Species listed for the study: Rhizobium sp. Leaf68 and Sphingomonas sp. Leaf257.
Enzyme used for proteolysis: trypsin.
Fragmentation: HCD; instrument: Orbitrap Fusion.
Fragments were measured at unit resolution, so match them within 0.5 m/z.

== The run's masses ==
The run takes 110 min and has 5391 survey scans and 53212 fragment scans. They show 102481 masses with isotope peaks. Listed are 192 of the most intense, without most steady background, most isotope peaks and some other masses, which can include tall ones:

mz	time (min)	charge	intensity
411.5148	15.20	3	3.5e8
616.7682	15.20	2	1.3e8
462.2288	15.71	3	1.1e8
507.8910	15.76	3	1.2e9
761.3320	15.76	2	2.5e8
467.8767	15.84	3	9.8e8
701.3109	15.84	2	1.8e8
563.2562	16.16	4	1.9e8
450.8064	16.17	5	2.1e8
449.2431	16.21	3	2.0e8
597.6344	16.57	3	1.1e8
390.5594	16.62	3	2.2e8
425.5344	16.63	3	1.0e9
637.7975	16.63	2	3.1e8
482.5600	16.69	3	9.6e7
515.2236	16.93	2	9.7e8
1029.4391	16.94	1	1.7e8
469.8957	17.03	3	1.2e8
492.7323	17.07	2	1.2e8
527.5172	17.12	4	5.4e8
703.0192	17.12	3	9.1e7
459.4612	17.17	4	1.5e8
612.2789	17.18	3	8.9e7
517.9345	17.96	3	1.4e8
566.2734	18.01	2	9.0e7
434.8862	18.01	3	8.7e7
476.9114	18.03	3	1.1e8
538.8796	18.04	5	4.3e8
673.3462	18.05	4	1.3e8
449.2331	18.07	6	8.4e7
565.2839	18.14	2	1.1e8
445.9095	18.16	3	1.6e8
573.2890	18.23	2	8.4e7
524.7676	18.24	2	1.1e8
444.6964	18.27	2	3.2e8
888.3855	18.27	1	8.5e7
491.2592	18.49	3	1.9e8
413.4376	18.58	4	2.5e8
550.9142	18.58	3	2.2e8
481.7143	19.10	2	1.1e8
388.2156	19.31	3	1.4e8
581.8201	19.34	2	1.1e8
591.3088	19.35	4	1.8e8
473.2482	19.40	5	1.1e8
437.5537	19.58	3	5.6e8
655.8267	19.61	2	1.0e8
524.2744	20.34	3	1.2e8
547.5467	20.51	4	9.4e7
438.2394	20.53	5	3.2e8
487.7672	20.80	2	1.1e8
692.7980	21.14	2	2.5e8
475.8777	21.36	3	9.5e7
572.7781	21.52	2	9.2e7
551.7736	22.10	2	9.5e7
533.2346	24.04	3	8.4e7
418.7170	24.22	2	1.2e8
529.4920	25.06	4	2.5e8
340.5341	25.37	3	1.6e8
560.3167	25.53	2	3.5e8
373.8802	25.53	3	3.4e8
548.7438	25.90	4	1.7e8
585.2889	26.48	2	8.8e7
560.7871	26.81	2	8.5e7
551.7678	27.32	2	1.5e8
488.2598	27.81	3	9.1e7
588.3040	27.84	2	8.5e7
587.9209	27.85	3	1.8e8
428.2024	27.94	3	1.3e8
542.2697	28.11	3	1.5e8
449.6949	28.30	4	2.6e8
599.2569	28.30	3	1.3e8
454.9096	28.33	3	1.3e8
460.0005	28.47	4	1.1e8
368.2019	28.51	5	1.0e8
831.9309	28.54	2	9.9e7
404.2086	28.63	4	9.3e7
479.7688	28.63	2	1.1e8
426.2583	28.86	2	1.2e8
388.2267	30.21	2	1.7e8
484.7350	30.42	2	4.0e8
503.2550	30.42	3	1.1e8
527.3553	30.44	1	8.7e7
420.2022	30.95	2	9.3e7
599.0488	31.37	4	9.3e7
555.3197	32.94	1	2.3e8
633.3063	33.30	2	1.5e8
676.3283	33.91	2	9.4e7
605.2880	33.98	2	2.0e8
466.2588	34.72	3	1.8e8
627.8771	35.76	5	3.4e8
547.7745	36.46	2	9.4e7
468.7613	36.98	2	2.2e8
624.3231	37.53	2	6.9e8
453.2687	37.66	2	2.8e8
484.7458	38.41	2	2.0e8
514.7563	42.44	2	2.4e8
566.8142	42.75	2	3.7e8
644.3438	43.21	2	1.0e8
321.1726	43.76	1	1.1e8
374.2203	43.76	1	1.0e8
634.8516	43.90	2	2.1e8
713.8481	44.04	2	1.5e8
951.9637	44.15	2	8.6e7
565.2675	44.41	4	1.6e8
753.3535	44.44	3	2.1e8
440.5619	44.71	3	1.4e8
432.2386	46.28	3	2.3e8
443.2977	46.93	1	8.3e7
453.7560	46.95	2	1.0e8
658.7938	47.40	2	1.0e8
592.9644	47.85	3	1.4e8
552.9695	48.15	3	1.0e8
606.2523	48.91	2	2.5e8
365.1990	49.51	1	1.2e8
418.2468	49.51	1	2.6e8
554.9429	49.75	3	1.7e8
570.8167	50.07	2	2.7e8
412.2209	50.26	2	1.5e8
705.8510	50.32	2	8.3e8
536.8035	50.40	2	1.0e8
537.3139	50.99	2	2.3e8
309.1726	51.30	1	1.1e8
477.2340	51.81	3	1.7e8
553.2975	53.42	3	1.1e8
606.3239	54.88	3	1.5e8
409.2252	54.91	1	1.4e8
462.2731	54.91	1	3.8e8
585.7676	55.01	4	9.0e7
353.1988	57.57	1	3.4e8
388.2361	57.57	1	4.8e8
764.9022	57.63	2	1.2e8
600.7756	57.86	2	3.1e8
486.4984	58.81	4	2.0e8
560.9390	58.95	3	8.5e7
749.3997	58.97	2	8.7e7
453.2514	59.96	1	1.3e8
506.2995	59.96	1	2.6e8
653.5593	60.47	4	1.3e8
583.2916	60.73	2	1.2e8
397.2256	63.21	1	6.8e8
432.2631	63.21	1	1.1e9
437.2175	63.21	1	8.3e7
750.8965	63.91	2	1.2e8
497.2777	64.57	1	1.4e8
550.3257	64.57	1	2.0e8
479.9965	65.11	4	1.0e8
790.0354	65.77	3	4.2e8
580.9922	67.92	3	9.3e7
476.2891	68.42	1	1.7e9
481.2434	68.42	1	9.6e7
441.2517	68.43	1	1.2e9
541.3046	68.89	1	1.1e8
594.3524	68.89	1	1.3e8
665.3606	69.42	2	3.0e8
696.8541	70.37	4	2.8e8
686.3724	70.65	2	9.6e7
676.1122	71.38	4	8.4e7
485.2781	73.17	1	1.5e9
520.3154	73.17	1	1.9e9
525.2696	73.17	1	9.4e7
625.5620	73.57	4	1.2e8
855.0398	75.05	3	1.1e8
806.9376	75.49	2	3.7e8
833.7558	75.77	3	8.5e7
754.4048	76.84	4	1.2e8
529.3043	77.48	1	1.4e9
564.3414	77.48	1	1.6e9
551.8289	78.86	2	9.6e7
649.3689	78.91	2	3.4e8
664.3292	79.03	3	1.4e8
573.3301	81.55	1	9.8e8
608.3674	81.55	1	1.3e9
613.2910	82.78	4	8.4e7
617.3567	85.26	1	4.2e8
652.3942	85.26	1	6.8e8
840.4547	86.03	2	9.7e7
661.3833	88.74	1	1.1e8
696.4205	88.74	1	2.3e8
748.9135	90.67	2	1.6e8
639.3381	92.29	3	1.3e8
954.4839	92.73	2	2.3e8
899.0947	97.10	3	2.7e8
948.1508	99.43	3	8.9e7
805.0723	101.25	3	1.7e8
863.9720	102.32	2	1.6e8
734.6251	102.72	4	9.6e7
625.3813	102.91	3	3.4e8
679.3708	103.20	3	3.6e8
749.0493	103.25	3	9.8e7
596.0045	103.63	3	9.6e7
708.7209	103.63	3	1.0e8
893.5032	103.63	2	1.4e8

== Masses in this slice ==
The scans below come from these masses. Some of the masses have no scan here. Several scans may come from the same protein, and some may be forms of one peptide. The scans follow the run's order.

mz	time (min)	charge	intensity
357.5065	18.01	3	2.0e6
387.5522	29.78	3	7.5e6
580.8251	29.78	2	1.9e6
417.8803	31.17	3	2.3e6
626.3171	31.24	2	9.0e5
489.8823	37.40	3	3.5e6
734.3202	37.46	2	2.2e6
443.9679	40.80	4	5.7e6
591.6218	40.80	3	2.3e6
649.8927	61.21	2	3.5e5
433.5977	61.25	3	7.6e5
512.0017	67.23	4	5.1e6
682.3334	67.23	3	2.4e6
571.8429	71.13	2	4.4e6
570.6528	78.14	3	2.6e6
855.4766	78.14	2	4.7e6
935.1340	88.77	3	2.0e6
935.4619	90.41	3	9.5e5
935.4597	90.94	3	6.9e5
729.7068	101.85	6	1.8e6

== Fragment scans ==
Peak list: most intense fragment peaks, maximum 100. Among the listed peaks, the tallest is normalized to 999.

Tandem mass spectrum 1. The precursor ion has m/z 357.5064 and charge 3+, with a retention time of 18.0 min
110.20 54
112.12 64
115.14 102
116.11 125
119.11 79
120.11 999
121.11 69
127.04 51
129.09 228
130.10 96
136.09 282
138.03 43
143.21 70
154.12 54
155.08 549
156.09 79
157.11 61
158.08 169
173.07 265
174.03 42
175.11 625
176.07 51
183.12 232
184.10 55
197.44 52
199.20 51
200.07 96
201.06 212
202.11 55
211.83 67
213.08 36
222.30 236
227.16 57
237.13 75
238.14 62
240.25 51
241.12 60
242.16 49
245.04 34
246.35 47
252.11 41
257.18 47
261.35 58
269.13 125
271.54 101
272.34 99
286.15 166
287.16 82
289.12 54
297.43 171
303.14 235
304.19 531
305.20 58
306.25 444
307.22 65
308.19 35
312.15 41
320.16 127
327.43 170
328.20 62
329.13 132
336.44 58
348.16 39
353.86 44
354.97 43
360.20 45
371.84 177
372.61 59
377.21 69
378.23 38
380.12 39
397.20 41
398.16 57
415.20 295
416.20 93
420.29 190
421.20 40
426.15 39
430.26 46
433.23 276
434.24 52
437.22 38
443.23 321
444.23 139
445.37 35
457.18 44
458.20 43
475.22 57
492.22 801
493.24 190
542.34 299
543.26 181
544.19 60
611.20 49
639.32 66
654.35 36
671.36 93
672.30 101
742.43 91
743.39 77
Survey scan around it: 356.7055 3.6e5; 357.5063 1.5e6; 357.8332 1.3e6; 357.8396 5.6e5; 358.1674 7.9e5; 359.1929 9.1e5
Proposed peptide: EAGAAEVHMR
Posterior probability: 0.99
Not ruled out: none
Source protein: Amidophosphoribosyltransferase (purF, A0ABU5LLD9, Sphingomonas sanguinis)
Identified fragments: y1-17 at 158.08, a2 at 173.07, y1 at 175.11, b2-18 at 183.12, b2 at 201.06, y3^2 at 222.30, y2 at 306.25, b4 at 329.13, y6^2 at 371.84, y3 at 443.23, y4 at 542.34, y5 at 671.36, y6 at 742.43

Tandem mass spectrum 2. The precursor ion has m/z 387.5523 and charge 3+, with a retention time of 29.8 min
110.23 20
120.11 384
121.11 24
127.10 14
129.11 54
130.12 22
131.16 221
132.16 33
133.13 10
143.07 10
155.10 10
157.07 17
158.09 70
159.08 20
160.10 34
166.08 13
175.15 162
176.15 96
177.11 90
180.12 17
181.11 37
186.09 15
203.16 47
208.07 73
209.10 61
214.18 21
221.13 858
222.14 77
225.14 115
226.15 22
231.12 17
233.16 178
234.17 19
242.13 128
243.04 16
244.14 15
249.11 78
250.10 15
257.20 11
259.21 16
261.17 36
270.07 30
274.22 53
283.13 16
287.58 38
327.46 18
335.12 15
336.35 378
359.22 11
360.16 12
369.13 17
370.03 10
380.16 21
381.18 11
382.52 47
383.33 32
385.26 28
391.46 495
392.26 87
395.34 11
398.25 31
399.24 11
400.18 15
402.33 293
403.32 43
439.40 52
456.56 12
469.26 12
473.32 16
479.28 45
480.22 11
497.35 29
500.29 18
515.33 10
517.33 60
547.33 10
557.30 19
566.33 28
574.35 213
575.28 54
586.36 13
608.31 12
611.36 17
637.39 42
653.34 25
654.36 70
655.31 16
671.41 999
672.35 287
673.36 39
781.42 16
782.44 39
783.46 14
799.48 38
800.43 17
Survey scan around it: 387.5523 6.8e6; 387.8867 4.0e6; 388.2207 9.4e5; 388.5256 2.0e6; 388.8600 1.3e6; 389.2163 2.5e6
Proposed peptide: TFIQPGDKVR
Posterior probability: 0.99
Not ruled out: none
Source protein: Amidophosphoribosyltransferase (purF, A0ABU5LLD9, Sphingomonas sanguinis)
Identified fragments: imm. F at 120.11, y1-17 at 158.09, y1 at 175.15, a2 at 221.13, b2 at 249.11, y2 at 274.22, y6^2 at 336.35, b7^2 at 380.16, y3-17 at 385.26, y7-18^2 at 391.46, y3 at 402.33, y3+i at 403.32, y4 at 517.33, y5 at 574.35, y5+i at 575.28, y6 at 671.41, y6+i at 672.35, y7-17 at 782.44, y7-17+i at 783.46, y7 at 799.48, y7+i at 800.43

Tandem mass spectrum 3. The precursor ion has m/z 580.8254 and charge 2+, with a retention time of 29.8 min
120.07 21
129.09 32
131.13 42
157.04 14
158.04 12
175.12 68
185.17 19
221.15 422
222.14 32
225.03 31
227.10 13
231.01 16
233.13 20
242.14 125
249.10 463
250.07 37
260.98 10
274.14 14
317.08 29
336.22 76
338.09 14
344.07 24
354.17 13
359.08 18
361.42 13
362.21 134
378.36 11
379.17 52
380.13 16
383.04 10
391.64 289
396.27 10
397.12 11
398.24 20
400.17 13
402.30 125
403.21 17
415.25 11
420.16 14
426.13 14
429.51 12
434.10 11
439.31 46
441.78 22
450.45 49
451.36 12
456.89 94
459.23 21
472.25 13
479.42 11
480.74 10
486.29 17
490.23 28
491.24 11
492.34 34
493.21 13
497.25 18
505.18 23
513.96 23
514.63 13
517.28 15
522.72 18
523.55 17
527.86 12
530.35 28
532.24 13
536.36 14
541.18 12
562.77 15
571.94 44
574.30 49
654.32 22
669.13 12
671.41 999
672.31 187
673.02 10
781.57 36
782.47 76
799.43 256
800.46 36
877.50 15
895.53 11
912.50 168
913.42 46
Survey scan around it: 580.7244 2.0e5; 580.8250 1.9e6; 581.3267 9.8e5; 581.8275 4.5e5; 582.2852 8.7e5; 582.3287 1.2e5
The same neutral mass as scan 2, at another charge and at about the same time. The peaks in common include that scan's b2, y1, y3, y5, y6, y6^2 and y7.
Proposed peptide: TFIQPGDKVR
Posterior probability: 0.99
Not ruled out: none
Source protein: Amidophosphoribosyltransferase (purF, A0ABU5LLD9, Sphingomonas sanguinis)
Identified fragments: imm. F at 120.07, y1 at 175.12, a2 at 221.15, b2 at 249.10, y6^2 at 336.22, b3 at 362.21, y3 at 402.30, y3+i at 403.21, y8^2 at 456.89, b4 at 490.23, b4+i at 491.24, y9^2 at 530.35, precursor-18^2 at 571.94, y5 at 574.30, y6-17 at 654.32, y6 at 671.41, y6+i at 672.31, y7-18 at 781.57, y7-17 at 782.47, y7 at 799.43, y7+i at 800.46, y8 at 912.50, y8+i at 913.42

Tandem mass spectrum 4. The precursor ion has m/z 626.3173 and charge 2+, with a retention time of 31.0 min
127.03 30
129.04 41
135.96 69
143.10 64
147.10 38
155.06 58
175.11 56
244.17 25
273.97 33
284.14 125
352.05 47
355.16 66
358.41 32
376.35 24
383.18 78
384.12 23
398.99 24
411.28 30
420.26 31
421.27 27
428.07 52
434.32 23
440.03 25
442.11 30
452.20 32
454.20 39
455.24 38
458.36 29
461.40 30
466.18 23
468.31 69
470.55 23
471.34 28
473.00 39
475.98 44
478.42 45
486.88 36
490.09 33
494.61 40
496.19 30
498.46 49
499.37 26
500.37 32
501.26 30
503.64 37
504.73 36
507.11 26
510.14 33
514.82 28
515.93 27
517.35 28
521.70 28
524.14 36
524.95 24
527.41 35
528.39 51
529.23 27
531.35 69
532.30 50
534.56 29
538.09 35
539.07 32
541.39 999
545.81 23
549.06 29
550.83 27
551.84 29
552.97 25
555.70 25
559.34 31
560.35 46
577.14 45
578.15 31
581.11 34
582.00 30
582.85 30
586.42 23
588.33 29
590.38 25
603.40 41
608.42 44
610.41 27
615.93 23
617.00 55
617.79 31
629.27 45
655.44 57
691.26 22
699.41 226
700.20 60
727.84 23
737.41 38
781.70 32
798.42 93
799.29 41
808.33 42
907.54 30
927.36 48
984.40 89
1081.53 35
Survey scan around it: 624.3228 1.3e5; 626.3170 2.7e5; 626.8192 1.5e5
Proposed peptide: GLPGEVAC(cam)GHVR
Posterior probability: 0.98
Not ruled out: none
Source protein: Amidophosphoribosyltransferase (purF, A0ABU5LLD9, Sphingomonas sanguinis)
Identified fragments: a2 at 143.10, y1 at 175.11, y3 at 411.28, b5 at 454.20, y4 at 468.31, y10^2 at 541.39, y6 at 699.41, y7 at 798.42, y7+i at 799.29, y8 at 927.36, y9 at 984.40, y10 at 1081.53

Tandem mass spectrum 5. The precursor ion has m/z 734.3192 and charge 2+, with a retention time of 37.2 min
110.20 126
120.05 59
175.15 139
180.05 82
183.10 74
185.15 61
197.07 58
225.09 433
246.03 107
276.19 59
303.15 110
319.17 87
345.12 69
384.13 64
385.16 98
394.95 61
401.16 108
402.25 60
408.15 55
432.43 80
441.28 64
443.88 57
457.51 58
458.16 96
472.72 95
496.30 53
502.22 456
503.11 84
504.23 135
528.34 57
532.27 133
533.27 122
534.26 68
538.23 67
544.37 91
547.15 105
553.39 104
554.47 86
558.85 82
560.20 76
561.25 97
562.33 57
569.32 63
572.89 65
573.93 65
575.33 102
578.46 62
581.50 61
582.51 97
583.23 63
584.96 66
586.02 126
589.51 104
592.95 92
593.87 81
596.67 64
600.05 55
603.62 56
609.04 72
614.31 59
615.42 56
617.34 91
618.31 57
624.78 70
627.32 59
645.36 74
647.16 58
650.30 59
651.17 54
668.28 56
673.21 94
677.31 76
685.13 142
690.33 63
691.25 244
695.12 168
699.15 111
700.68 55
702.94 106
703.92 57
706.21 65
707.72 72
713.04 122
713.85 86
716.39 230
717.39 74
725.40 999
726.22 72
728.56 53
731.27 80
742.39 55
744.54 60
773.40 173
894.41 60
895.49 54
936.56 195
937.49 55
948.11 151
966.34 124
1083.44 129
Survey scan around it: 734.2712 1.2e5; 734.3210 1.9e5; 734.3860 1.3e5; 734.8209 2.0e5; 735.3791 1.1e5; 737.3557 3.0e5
Proposed peptide: HSC(cam)FYGVDTPER
Posterior probability: 0.99
Not ruled out: none
Source protein: Amidophosphoribosyltransferase (purF, A0ABU5LLD9, Sphingomonas sanguinis)
Identified fragments: imm. F at 120.05, y1 at 175.15, a2 at 197.07, b2 at 225.09, y3-17 at 384.13, b3 at 385.16, y3 at 401.16, y4 at 502.22, y4+i at 503.11, a4 at 504.23, b4 at 532.27, y5 at 617.34, b5-18 at 677.31, b5 at 695.12, y6 at 716.39, y6+i at 717.39, precursor-18^2 at 725.40, y7 at 773.40, y8 at 936.56, y8+i at 937.49, b8 at 966.34, y9 at 1083.44

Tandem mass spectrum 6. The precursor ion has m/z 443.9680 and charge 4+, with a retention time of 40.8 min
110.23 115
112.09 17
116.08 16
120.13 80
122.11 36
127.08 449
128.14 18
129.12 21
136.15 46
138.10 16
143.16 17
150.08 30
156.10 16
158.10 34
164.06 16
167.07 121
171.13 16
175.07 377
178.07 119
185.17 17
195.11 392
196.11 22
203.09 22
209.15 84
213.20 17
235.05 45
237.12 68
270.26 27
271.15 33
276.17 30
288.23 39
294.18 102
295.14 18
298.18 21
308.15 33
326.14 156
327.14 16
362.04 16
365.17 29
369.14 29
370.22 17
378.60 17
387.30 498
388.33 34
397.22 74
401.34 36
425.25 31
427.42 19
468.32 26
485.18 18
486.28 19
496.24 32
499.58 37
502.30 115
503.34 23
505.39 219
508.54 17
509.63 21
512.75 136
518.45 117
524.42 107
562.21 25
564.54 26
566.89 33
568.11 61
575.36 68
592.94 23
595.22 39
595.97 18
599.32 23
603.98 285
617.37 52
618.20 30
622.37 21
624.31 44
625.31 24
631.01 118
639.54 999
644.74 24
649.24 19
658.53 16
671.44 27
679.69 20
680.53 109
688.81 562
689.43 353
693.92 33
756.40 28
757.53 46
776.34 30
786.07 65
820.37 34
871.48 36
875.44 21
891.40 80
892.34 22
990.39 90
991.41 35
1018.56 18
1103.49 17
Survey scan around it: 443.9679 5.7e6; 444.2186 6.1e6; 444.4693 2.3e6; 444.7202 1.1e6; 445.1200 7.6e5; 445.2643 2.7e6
Proposed peptide: AMGHVAGNFDRDDVIR
Posterior probability: 0.99
Not ruled out: none
Source protein: Amidophosphoribosyltransferase (purF, A0ABU5LLD9, Sphingomonas sanguinis)
Identified fragments: imm. H at 110.23, imm. F at 120.13, y1 or a2 at 175.07, b2 at 203.09, y2 at 288.23, y3 at 387.30, y3+i at 388.33, b4 at 397.22, b5 at 496.24, y4 at 502.30, y4+i at 503.34, y13^3 at 505.39, y8^2 at 518.45, y14^3 at 524.42, y9^2 at 575.36, y5-18 at 599.32, y10^2 at 603.98, y5 at 617.37, b7 at 624.31, y11^2 at 639.54, y12^2 at 688.81, b13^2 at 693.92, y13^2 at 757.53, y14^2 at 786.07, y7-17 at 871.48

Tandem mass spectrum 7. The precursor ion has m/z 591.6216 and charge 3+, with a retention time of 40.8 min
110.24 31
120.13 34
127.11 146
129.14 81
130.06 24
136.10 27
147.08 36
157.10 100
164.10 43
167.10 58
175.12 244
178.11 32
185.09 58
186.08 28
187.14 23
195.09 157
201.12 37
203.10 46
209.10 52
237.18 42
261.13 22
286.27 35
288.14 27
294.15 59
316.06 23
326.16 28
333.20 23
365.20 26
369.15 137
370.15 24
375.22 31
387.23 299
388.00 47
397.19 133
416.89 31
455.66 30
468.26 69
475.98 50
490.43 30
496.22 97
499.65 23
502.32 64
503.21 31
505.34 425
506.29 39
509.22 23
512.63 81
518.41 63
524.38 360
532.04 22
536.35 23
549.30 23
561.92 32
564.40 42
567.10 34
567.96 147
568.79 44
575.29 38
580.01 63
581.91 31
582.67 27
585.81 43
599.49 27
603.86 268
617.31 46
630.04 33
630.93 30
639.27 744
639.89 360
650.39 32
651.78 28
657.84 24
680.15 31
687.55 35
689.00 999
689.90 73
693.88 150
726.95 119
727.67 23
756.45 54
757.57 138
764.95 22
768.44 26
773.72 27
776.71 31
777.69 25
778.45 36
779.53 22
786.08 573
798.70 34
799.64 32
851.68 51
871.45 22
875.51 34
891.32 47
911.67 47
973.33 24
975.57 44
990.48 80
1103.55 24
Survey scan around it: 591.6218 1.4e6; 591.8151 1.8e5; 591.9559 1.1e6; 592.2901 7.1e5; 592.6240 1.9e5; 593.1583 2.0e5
Same neutral mass as scan 6, at another charge and at about the same time. Recurring here: scan 6's y9^2, y10^2, y11^2, y12^2, y13^2, y13^3, y14^2 and y14^3.
Proposed peptide: AMGHVAGNFDRDDVIR
Posterior probability: 0.99
Not ruled out: none
Source protein: Amidophosphoribosyltransferase (purF, A0ABU5LLD9, Sphingomonas sanguinis)
Identified fragments: imm. F at 120.13, y1-18 at 157.10, y1 at 175.12, b2-18 at 185.09, b2 at 203.10, y2 at 288.14, y3 at 387.23, b4 at 397.19, b5 at 496.22, y4 at 502.32, y13^3 at 505.34, y14^3 at 524.38, b6-18 at 549.30, y15^3 at 567.96, y9^2 at 575.29, y10^2 at 603.86, y5 at 617.31, y11^2 at 639.27, y12^2 at 689.00, b13^2 at 693.88, y13^2 at 757.57, y14^2 at 786.08, y7-17 at 871.45

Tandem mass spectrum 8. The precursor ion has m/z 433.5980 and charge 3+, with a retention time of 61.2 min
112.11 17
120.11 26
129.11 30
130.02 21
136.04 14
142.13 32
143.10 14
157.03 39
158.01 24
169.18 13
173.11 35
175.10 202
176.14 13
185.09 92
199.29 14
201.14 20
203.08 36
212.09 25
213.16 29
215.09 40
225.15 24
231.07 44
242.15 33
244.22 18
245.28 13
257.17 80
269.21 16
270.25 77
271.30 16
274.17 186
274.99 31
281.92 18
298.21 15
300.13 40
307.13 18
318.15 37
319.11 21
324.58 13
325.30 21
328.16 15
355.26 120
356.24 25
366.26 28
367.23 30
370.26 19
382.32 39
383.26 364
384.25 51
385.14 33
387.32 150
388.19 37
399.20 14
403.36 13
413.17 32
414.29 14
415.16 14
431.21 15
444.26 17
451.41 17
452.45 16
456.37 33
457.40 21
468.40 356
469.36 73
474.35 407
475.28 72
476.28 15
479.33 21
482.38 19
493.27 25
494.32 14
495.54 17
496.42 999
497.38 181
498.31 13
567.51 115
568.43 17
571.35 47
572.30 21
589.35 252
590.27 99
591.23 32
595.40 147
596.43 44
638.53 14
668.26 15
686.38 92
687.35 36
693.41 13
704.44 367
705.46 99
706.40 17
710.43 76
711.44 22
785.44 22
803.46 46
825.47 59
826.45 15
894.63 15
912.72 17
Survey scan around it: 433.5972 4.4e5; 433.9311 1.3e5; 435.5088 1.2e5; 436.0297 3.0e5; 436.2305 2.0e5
Proposed peptide: RIILVDDSIVR
Posterior probability: 0.99
Not ruled out: none
Source protein: Amidophosphoribosyltransferase (purF, A0ABU5LLD9, Sphingomonas sanguinis)
Identified fragments: a1 at 129.11, y1 at 175.10, y2-17 at 257.17, b2 at 270.25, y2 at 274.17, a3 at 355.26, b3-17 at 366.26, b3 at 383.26, b3+i at 384.25, y3 at 387.32, y3+i at 388.19, a4 at 468.40, y4 at 474.35, y4+i at 475.28, b4-17 at 479.33, b4 at 496.42, b4+i at 497.38, y5 at 589.35, y5+i at 590.27, b5 at 595.40, b5+i at 596.43, y6-18 at 686.38, y6 at 704.44, y6+i at 705.46, b6 at 710.43, b6+i at 711.44, y7-18 at 785.44, y7 at 803.46, b7 at 825.47, b7+i at 826.45

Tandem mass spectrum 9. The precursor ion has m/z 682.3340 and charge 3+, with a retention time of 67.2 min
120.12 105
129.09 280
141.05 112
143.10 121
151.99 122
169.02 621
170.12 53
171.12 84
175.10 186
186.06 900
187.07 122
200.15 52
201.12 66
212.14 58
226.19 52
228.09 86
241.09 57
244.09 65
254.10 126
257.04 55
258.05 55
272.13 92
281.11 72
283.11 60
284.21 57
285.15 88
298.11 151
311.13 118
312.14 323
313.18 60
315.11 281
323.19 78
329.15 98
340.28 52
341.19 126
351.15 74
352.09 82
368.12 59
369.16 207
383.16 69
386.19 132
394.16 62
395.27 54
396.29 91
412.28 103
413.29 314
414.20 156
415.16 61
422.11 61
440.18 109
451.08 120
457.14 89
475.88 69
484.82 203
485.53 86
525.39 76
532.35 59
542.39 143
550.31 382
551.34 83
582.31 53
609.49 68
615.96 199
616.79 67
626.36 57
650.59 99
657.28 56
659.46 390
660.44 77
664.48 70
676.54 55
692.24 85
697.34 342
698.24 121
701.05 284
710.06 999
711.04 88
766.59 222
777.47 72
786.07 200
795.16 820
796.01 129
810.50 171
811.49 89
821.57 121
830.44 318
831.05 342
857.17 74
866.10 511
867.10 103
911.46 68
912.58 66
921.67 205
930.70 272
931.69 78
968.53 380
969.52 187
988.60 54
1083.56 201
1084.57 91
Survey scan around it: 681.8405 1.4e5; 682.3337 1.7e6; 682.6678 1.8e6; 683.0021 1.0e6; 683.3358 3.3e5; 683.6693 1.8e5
Proposed peptide: GQEAAGITSFDGTLFHTHR
Posterior probability: 0.99
Not ruled out: none
Source protein: Amidophosphoribosyltransferase (purF, A0ABU5LLD9, Sphingomonas sanguinis)
Identified fragments: imm. F at 120.12, b2-17 at 169.02, y1 at 175.10, b2 at 186.06, b3-17 at 298.11, y2 at 312.14, b3 at 315.11, b4-18 at 368.12, b4-17 at 369.16, b4 at 386.19, y3 at 413.29, b5-17 or y11^3 at 440.18, b5 at 457.14, y8^2 at 484.82, y4-18 at 532.35, y9^2 at 542.39, y4 at 550.31, y4+i at 551.34, y10^2 at 615.96, y11^2 at 659.46, y5 at 697.34, y5+i at 698.24, y12^2 at 710.06, y13^2 at 766.59, y14-18^2 at 786.07, y14^2 at 795.16, y6 at 810.50, y6+i at 811.49, y15-18^2 at 821.57, y15^2 at 830.44, y16^2 at 866.10, y7 at 911.46, y17^2 at 930.70, y8 at 968.53, y8+i at 969.52, y9 at 1083.56, y9+i at 1084.57

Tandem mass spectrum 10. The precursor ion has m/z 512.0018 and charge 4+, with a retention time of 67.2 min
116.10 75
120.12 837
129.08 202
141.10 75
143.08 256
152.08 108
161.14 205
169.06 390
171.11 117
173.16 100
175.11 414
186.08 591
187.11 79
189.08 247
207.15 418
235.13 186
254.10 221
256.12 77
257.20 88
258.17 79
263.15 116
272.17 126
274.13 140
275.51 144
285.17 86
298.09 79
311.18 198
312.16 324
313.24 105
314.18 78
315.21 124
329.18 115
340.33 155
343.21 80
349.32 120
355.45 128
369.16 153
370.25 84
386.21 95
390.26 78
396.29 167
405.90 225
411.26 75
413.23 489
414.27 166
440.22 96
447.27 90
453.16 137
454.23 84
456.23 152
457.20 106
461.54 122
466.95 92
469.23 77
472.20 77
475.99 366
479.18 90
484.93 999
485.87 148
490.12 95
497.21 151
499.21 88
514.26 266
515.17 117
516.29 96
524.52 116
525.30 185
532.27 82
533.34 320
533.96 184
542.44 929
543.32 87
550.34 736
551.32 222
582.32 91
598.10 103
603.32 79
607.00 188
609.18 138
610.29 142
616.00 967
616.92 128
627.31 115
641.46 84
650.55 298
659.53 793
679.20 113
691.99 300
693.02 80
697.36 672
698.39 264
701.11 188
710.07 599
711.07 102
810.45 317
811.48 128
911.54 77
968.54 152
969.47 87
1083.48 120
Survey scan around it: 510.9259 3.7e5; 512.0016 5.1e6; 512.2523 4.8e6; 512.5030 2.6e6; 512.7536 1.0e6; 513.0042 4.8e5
The same neutral mass as scan 9, at another charge and at about the same time. Recurring here: scan 9's y7, y8, y8^2, y9, y9^2, y10^2, y11^2 and y12^2.
Proposed peptide: GQEAAGITSFDGTLFHTHR
Posterior probability: 0.99
Not ruled out: none
Source protein: Amidophosphoribosyltransferase (purF, A0ABU5LLD9, Sphingomonas sanguinis)
Identified fragments: imm. F at 120.12, b2-17 at 169.06, y1 at 175.11, b2 at 186.08, y3^2 at 207.15, b3-17 at 298.09, y2 at 312.16, b3 at 315.21, y5^2 at 349.32, b4-17 at 369.16, b4 at 386.21, y6^2 at 405.90, y10^3 at 411.26, y3 at 413.23, y3+i at 414.27, b5-17 or y11^3 at 440.22, y8^2 at 484.93, b6-17 at 497.21, b6 at 514.26, b6+i at 515.17, y4-18 at 532.27, y9^2 at 542.44, y4 at 550.34, y4+i at 551.32, b7-17 at 610.29, y10^2 at 616.00, b7 at 627.31, y11^2 at 659.53, y5 at 697.36, y5+i at 698.39, y12^2 at 710.07, y6 at 810.45, y6+i at 811.48, y7 at 911.54, y8 at 968.54, y8+i at 969.47, y9 at 1083.48

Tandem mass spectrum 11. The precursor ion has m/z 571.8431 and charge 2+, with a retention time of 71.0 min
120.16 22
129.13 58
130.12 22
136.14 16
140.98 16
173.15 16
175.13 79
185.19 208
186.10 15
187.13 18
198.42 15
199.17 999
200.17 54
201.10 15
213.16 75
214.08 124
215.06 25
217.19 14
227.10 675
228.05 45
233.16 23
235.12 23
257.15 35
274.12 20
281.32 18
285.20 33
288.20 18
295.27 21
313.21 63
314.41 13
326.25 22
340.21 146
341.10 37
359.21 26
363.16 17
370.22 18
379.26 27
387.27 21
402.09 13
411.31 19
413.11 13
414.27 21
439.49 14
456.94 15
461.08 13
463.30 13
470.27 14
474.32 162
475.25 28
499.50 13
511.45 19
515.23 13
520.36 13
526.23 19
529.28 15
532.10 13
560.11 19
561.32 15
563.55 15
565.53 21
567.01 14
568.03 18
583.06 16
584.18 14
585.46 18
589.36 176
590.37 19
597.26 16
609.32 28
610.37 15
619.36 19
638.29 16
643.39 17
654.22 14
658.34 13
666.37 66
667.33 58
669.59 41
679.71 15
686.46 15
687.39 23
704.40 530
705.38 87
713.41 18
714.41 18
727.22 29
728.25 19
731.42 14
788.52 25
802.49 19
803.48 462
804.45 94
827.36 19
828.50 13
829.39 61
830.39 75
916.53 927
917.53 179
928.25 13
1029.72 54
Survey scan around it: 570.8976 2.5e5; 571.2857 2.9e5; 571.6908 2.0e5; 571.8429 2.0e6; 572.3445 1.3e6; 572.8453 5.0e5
Against scan 8, this peptide measures about 156.10 Da lighter. The peaks in common include scan 8's y1, y3, y4, y5, y6 and y7. Shifted by that mass: scan 8's b3 to 227.10 (b2 here), b4 to 340.21 (b3 here).
Proposed peptide: IILVDDSIVR
Posterior probability: 0.99
Not ruled out: none
Source protein: Amidophosphoribosyltransferase (purF, A0ABU5LLD9, Sphingomonas sanguinis)
Identified fragments: y1 at 175.13, a2 at 199.17, b2 at 227.10, y2-17 at 257.15, y5^2 at 295.27, b3 at 340.21, y3 at 387.27, y4 at 474.32, y4+i at 475.25, y5 at 589.36, y5+i at 590.37, y6-17 at 687.39, y6 at 704.40, y6+i at 705.38, y7 at 803.48, y7+i at 804.45, y8 at 916.53, y8+i at 917.53, y9 at 1029.72

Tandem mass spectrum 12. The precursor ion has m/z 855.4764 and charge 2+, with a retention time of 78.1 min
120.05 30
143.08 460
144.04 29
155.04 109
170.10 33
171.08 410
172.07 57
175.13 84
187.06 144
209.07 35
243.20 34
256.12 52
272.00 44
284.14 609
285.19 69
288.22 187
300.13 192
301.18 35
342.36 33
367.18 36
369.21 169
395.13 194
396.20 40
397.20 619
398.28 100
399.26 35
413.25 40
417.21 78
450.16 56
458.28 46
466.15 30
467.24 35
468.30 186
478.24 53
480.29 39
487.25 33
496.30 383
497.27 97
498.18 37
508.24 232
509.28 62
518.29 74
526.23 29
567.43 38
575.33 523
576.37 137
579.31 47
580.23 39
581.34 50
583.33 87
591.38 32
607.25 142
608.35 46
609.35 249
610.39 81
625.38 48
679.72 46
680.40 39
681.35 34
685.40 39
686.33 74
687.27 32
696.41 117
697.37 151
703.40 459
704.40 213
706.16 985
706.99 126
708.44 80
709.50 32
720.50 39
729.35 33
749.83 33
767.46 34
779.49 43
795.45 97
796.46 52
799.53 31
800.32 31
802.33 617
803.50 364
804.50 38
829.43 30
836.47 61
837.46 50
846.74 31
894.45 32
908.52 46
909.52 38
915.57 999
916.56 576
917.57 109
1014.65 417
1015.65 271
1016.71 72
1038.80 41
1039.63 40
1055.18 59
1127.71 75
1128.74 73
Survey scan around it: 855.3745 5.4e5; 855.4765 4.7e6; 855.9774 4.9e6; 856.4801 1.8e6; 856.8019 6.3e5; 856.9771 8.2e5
Proposed peptide: AVEPGELVIVQGTEIR
Posterior probability: 0.99
Not ruled out: none
Source protein: Amidophosphoribosyltransferase (purF, A0ABU5LLD9, Sphingomonas sanguinis)
Identified fragments: a2 at 143.08, b2 at 171.08, y1 at 175.13, y2 at 288.22, b3 at 300.13, a4 at 369.21, b4 at 397.20, b4+i at 398.28, y3 at 417.21, y8^2 at 458.28, y4 at 518.29, y5 at 575.33, y5+i at 576.37, b6 at 583.33, y6-18 at 685.40, y6-17 at 686.33, y6-17+i at 687.27, b7 at 696.41, y6 at 703.40, y6+i at 704.40, y13^2 at 706.16, a8 at 767.46, b8 at 795.45, b8+i at 796.46, y7 at 802.33, y7+i at 803.50, b9 at 908.52, y8 at 915.57, y8+i at 916.56, y9 at 1014.65, y9+i at 1015.65, y10 at 1127.71

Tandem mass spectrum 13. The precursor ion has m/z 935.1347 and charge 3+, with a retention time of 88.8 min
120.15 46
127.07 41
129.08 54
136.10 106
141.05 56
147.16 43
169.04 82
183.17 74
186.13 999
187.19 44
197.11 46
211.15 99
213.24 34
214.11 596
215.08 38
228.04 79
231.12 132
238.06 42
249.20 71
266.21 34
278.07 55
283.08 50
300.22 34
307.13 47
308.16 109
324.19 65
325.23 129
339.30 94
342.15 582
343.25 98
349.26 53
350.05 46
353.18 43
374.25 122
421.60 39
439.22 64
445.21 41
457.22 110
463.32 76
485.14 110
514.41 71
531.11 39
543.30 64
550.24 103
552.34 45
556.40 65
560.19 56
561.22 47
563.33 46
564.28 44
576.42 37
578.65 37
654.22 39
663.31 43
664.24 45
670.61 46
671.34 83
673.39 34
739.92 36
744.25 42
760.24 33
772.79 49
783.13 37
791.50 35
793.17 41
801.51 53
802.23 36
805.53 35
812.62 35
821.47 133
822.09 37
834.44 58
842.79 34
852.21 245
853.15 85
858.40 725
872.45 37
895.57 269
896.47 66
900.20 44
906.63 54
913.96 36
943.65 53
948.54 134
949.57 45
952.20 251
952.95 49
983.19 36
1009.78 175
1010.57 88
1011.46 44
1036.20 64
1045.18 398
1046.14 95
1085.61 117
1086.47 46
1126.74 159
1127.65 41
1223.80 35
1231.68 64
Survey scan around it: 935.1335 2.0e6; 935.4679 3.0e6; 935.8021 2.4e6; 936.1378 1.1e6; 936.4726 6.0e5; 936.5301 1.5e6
Proposed peptide: NVQPLYADLSTGGFAIAHNGNISNAMK
Posterior probability: 0.99
Not ruled out: none
Source protein: Amidophosphoribosyltransferase (purF, A0ABU5LLD9, Sphingomonas sanguinis)
Identified fragments: imm. F at 120.15, y1-18 at 129.08, imm. Y at 136.10, y1 at 147.16, a2 at 186.13, b2-17 at 197.11, b2 at 214.11, y2 at 278.07, b3-18 at 324.19, b3-17 at 325.23, b3 at 342.15, y3 at 349.26, b4 at 439.22, y4-18 at 445.21, y4 at 463.32, y5 at 550.24, b5 at 552.34, y6 at 663.31, y16^2 at 801.51, y24^3 at 821.47, y8 at 834.44, y17^2 at 852.21, y18^2 at 895.57, y9 at 948.54, y9+i at 949.57, y19^2 at 952.20, y20^2 at 1009.78, y21^2 at 1045.18, y10 at 1085.61, y10+i at 1086.47, y22^2 at 1126.74

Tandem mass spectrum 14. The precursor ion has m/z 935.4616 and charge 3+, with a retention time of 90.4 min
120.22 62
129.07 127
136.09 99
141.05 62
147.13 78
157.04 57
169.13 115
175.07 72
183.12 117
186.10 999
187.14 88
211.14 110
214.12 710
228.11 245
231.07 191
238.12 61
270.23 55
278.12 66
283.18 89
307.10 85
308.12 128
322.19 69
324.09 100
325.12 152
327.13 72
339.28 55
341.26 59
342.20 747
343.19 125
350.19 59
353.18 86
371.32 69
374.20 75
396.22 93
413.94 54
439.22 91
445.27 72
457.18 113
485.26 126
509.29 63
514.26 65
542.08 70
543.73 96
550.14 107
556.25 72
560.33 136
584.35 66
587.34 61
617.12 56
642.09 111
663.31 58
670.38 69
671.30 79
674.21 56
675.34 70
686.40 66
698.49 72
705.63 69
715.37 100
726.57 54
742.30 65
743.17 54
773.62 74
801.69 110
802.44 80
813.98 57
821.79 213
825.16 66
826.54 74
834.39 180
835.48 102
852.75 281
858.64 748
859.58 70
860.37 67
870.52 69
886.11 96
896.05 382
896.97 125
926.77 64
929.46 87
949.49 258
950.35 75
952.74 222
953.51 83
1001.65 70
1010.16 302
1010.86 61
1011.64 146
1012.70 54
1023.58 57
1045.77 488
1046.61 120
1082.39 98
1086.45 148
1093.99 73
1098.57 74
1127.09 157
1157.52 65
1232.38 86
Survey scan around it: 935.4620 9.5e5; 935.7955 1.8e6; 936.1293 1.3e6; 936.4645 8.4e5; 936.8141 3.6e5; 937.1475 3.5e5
Against scan 13, the neutral mass is about 0.98 Da heavier. Shared peaks include scan 13's y2, y5, y6, y8, y18^2, y20^2, y22^2 and y24^3.
Proposed peptide: NVQPLYADLSTGGFAIAHN(deam)GNISNAMK
Posterior probability: 0.90
Not ruled out: NVQPLYADLSTGGFAIAHNGN(deam)ISNAMK 0.05
These differ only in where the modification sits.
Source protein: Amidophosphoribosyltransferase (purF, A0ABU5LLD9, Sphingomonas sanguinis)
Identified fragments under the best match: imm. F at 120.22, y1-18 at 129.07, imm. Y at 136.09, y1 at 147.13, y3^2 at 175.07, a2 at 186.10, b2 at 214.12, y2 at 278.12, b3-18 at 324.09, b3-17 at 325.12, b3 at 342.20, b4 at 439.22, y4-18 at 445.27, y10^2 at 543.73, y5 at 550.14, y6 at 663.31, y13^2 at 671.30, b6 at 715.37, y15^2 at 773.62, y24^3 at 821.79, y8 at 834.39, y8+i at 835.48, y17^2 at 852.75, y18^2 at 896.05, precursor-18^3 at 929.46, y9 at 949.49, y9+i at 950.35, y19^2 at 952.74, y20^2 at 1010.16, y21^2 at 1045.77, y10 at 1086.45, y22^2 at 1127.09, y11 at 1157.52, y24^2 at 1232.38

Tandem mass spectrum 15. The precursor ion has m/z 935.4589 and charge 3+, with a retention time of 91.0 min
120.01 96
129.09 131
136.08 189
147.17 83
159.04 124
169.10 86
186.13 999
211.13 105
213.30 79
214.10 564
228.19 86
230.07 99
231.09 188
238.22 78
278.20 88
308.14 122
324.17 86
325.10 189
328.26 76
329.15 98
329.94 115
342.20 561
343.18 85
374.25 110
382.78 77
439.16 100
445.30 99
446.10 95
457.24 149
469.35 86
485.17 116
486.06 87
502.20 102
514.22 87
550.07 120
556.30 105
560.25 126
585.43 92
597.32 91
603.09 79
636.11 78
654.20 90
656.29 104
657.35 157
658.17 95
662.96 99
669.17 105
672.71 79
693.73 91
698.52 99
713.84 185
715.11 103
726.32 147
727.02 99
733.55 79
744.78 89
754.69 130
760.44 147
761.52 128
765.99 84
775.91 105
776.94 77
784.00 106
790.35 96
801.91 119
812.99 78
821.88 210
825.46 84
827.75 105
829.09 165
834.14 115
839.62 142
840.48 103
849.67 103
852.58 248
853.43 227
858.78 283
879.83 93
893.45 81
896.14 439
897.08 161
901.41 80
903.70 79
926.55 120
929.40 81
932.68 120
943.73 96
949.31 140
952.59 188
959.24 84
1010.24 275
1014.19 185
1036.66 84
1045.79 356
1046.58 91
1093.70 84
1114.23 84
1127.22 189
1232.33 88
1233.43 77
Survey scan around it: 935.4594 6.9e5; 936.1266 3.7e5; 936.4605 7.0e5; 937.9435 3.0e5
Same precursor as scan 14. Shared peaks include scan 14's y9, y17^2, y18^2, y19^2, y20^2, y21^2, y22^2 and y24^2.
Proposed peptide: NVQPLYADLSTGGFAIAHN(deam)GNISNAMK
Posterior probability: 0.95
Not ruled out: none
Source protein: Amidophosphoribosyltransferase (purF, A0ABU5LLD9, Sphingomonas sanguinis)
Identified fragments: imm. F at 120.01, y1-18 at 129.09, imm. Y at 136.08, y1 at 147.17, a2 at 186.13, b2 at 214.10, y2 at 278.20, b3-18 at 324.17, b3-17 at 325.10, b3 at 342.20, b4 at 439.16, y5 at 550.07, y12^2 at 636.11, y14^2 at 744.78, y16^2 at 801.91, y17^2 at 852.58, y18^2 at 896.14, b8 at 901.41, y9 at 949.31, y19^2 at 952.59, y20^2 at 1010.24, y21^2 at 1045.79, y22^2 at 1127.22, y24^2 at 1232.33

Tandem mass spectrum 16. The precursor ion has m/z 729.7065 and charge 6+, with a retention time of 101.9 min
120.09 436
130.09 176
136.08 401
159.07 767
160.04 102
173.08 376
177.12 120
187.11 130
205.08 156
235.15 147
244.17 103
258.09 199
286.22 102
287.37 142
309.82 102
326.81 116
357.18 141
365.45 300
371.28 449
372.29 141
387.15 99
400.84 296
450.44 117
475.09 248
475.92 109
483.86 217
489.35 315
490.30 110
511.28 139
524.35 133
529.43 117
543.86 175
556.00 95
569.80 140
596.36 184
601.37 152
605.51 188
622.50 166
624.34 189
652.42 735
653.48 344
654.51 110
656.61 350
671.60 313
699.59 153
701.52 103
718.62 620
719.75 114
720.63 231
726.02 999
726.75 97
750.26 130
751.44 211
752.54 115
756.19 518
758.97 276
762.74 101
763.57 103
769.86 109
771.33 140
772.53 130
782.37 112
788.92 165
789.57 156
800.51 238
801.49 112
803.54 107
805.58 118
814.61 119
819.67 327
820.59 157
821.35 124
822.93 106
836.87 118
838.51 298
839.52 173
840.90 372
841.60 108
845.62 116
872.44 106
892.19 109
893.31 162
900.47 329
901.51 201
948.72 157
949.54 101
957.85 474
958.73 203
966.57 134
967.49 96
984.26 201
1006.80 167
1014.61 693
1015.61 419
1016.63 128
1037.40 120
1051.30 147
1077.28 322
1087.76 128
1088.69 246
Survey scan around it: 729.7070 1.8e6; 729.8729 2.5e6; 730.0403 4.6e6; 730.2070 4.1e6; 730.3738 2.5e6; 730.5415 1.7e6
Proposed peptide: SIRPFQAVDPRPC(cam)IFEWVYFSRPDSIAGDQSVYSVRK
Posterior probability: 0.99
Not ruled out: none
Source protein: Amidophosphoribosyltransferase (purF, A0ABU5LLD9, Sphingomonas sanguinis)
Identified fragments: imm. F at 120.09, imm. Y at 136.08, imm. W at 159.07, a2 at 173.08, y2-17 at 286.22, b3 at 357.18, b6^2 at 365.45, b7^2 at 400.84, b8^2 at 450.44, y4 at 489.35, y4+i at 490.30, b5 at 601.37, y5 at 652.42, y5+i at 653.48, y18^3 at 671.60, y19^3 at 726.02, y6 at 751.44, y6+i at 752.54, b7 at 800.51, b7+i at 801.49, b14^2 at 819.67, y7 at 838.51, y7+i at 839.52, b16^2 at 957.85, y8 at 966.57, y8+i at 967.49, y18^2 at 1006.80, b9 at 1014.61, b9+i at 1015.61

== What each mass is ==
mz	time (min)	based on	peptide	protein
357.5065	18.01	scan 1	EAGAAEVHMR	purF
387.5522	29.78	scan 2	TFIQPGDKVR	purF
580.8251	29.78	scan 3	TFIQPGDKVR	purF
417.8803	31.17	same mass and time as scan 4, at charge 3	GLPGEVAC(cam)GHVR	purF
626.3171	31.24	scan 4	GLPGEVAC(cam)GHVR	purF
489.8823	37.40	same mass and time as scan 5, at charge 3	HSC(cam)FYGVDTPER	purF
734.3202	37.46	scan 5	HSC(cam)FYGVDTPER	purF
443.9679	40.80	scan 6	AMGHVAGNFDRDDVIR	purF
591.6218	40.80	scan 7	AMGHVAGNFDRDDVIR	purF
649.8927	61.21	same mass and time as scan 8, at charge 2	RIILVDDSIVR	purF
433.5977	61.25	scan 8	RIILVDDSIVR	purF
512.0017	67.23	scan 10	GQEAAGITSFDGTLFHTHR	purF
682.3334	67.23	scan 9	GQEAAGITSFDGTLFHTHR	purF
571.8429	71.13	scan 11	IILVDDSIVR	purF
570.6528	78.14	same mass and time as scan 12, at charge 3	AVEPGELVIVQGTEIR	purF
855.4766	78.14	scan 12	AVEPGELVIVQGTEIR	purF
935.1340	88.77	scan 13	NVQPLYADLSTGGFAIAHNGNISNAMK	purF
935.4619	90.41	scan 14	NVQPLYADLSTGGFAIAHN(deam)GNISNAMK (site uncertain)	purF
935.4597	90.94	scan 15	NVQPLYADLSTGGFAIAHN(deam)GNISNAMK	purF
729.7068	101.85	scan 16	SIRPFQAVDPRPC(cam)IFEWVYFSRPDSIAGDQSVYSVRK	purF

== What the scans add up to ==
- Scans 1, 2, 3, 4, 5, 6, 7, 8, 9, 10, 11, 12, 13, 14, 15 and 16: 11 peptides of Amidophosphoribosyltransferase (purF, A0ABU5LLD9, Sphingomonas sanguinis). These scans cover residues 42-88, 99-125, 223-275, 327-336, 355-365, 378-387 and 395-406 of its 483 residues.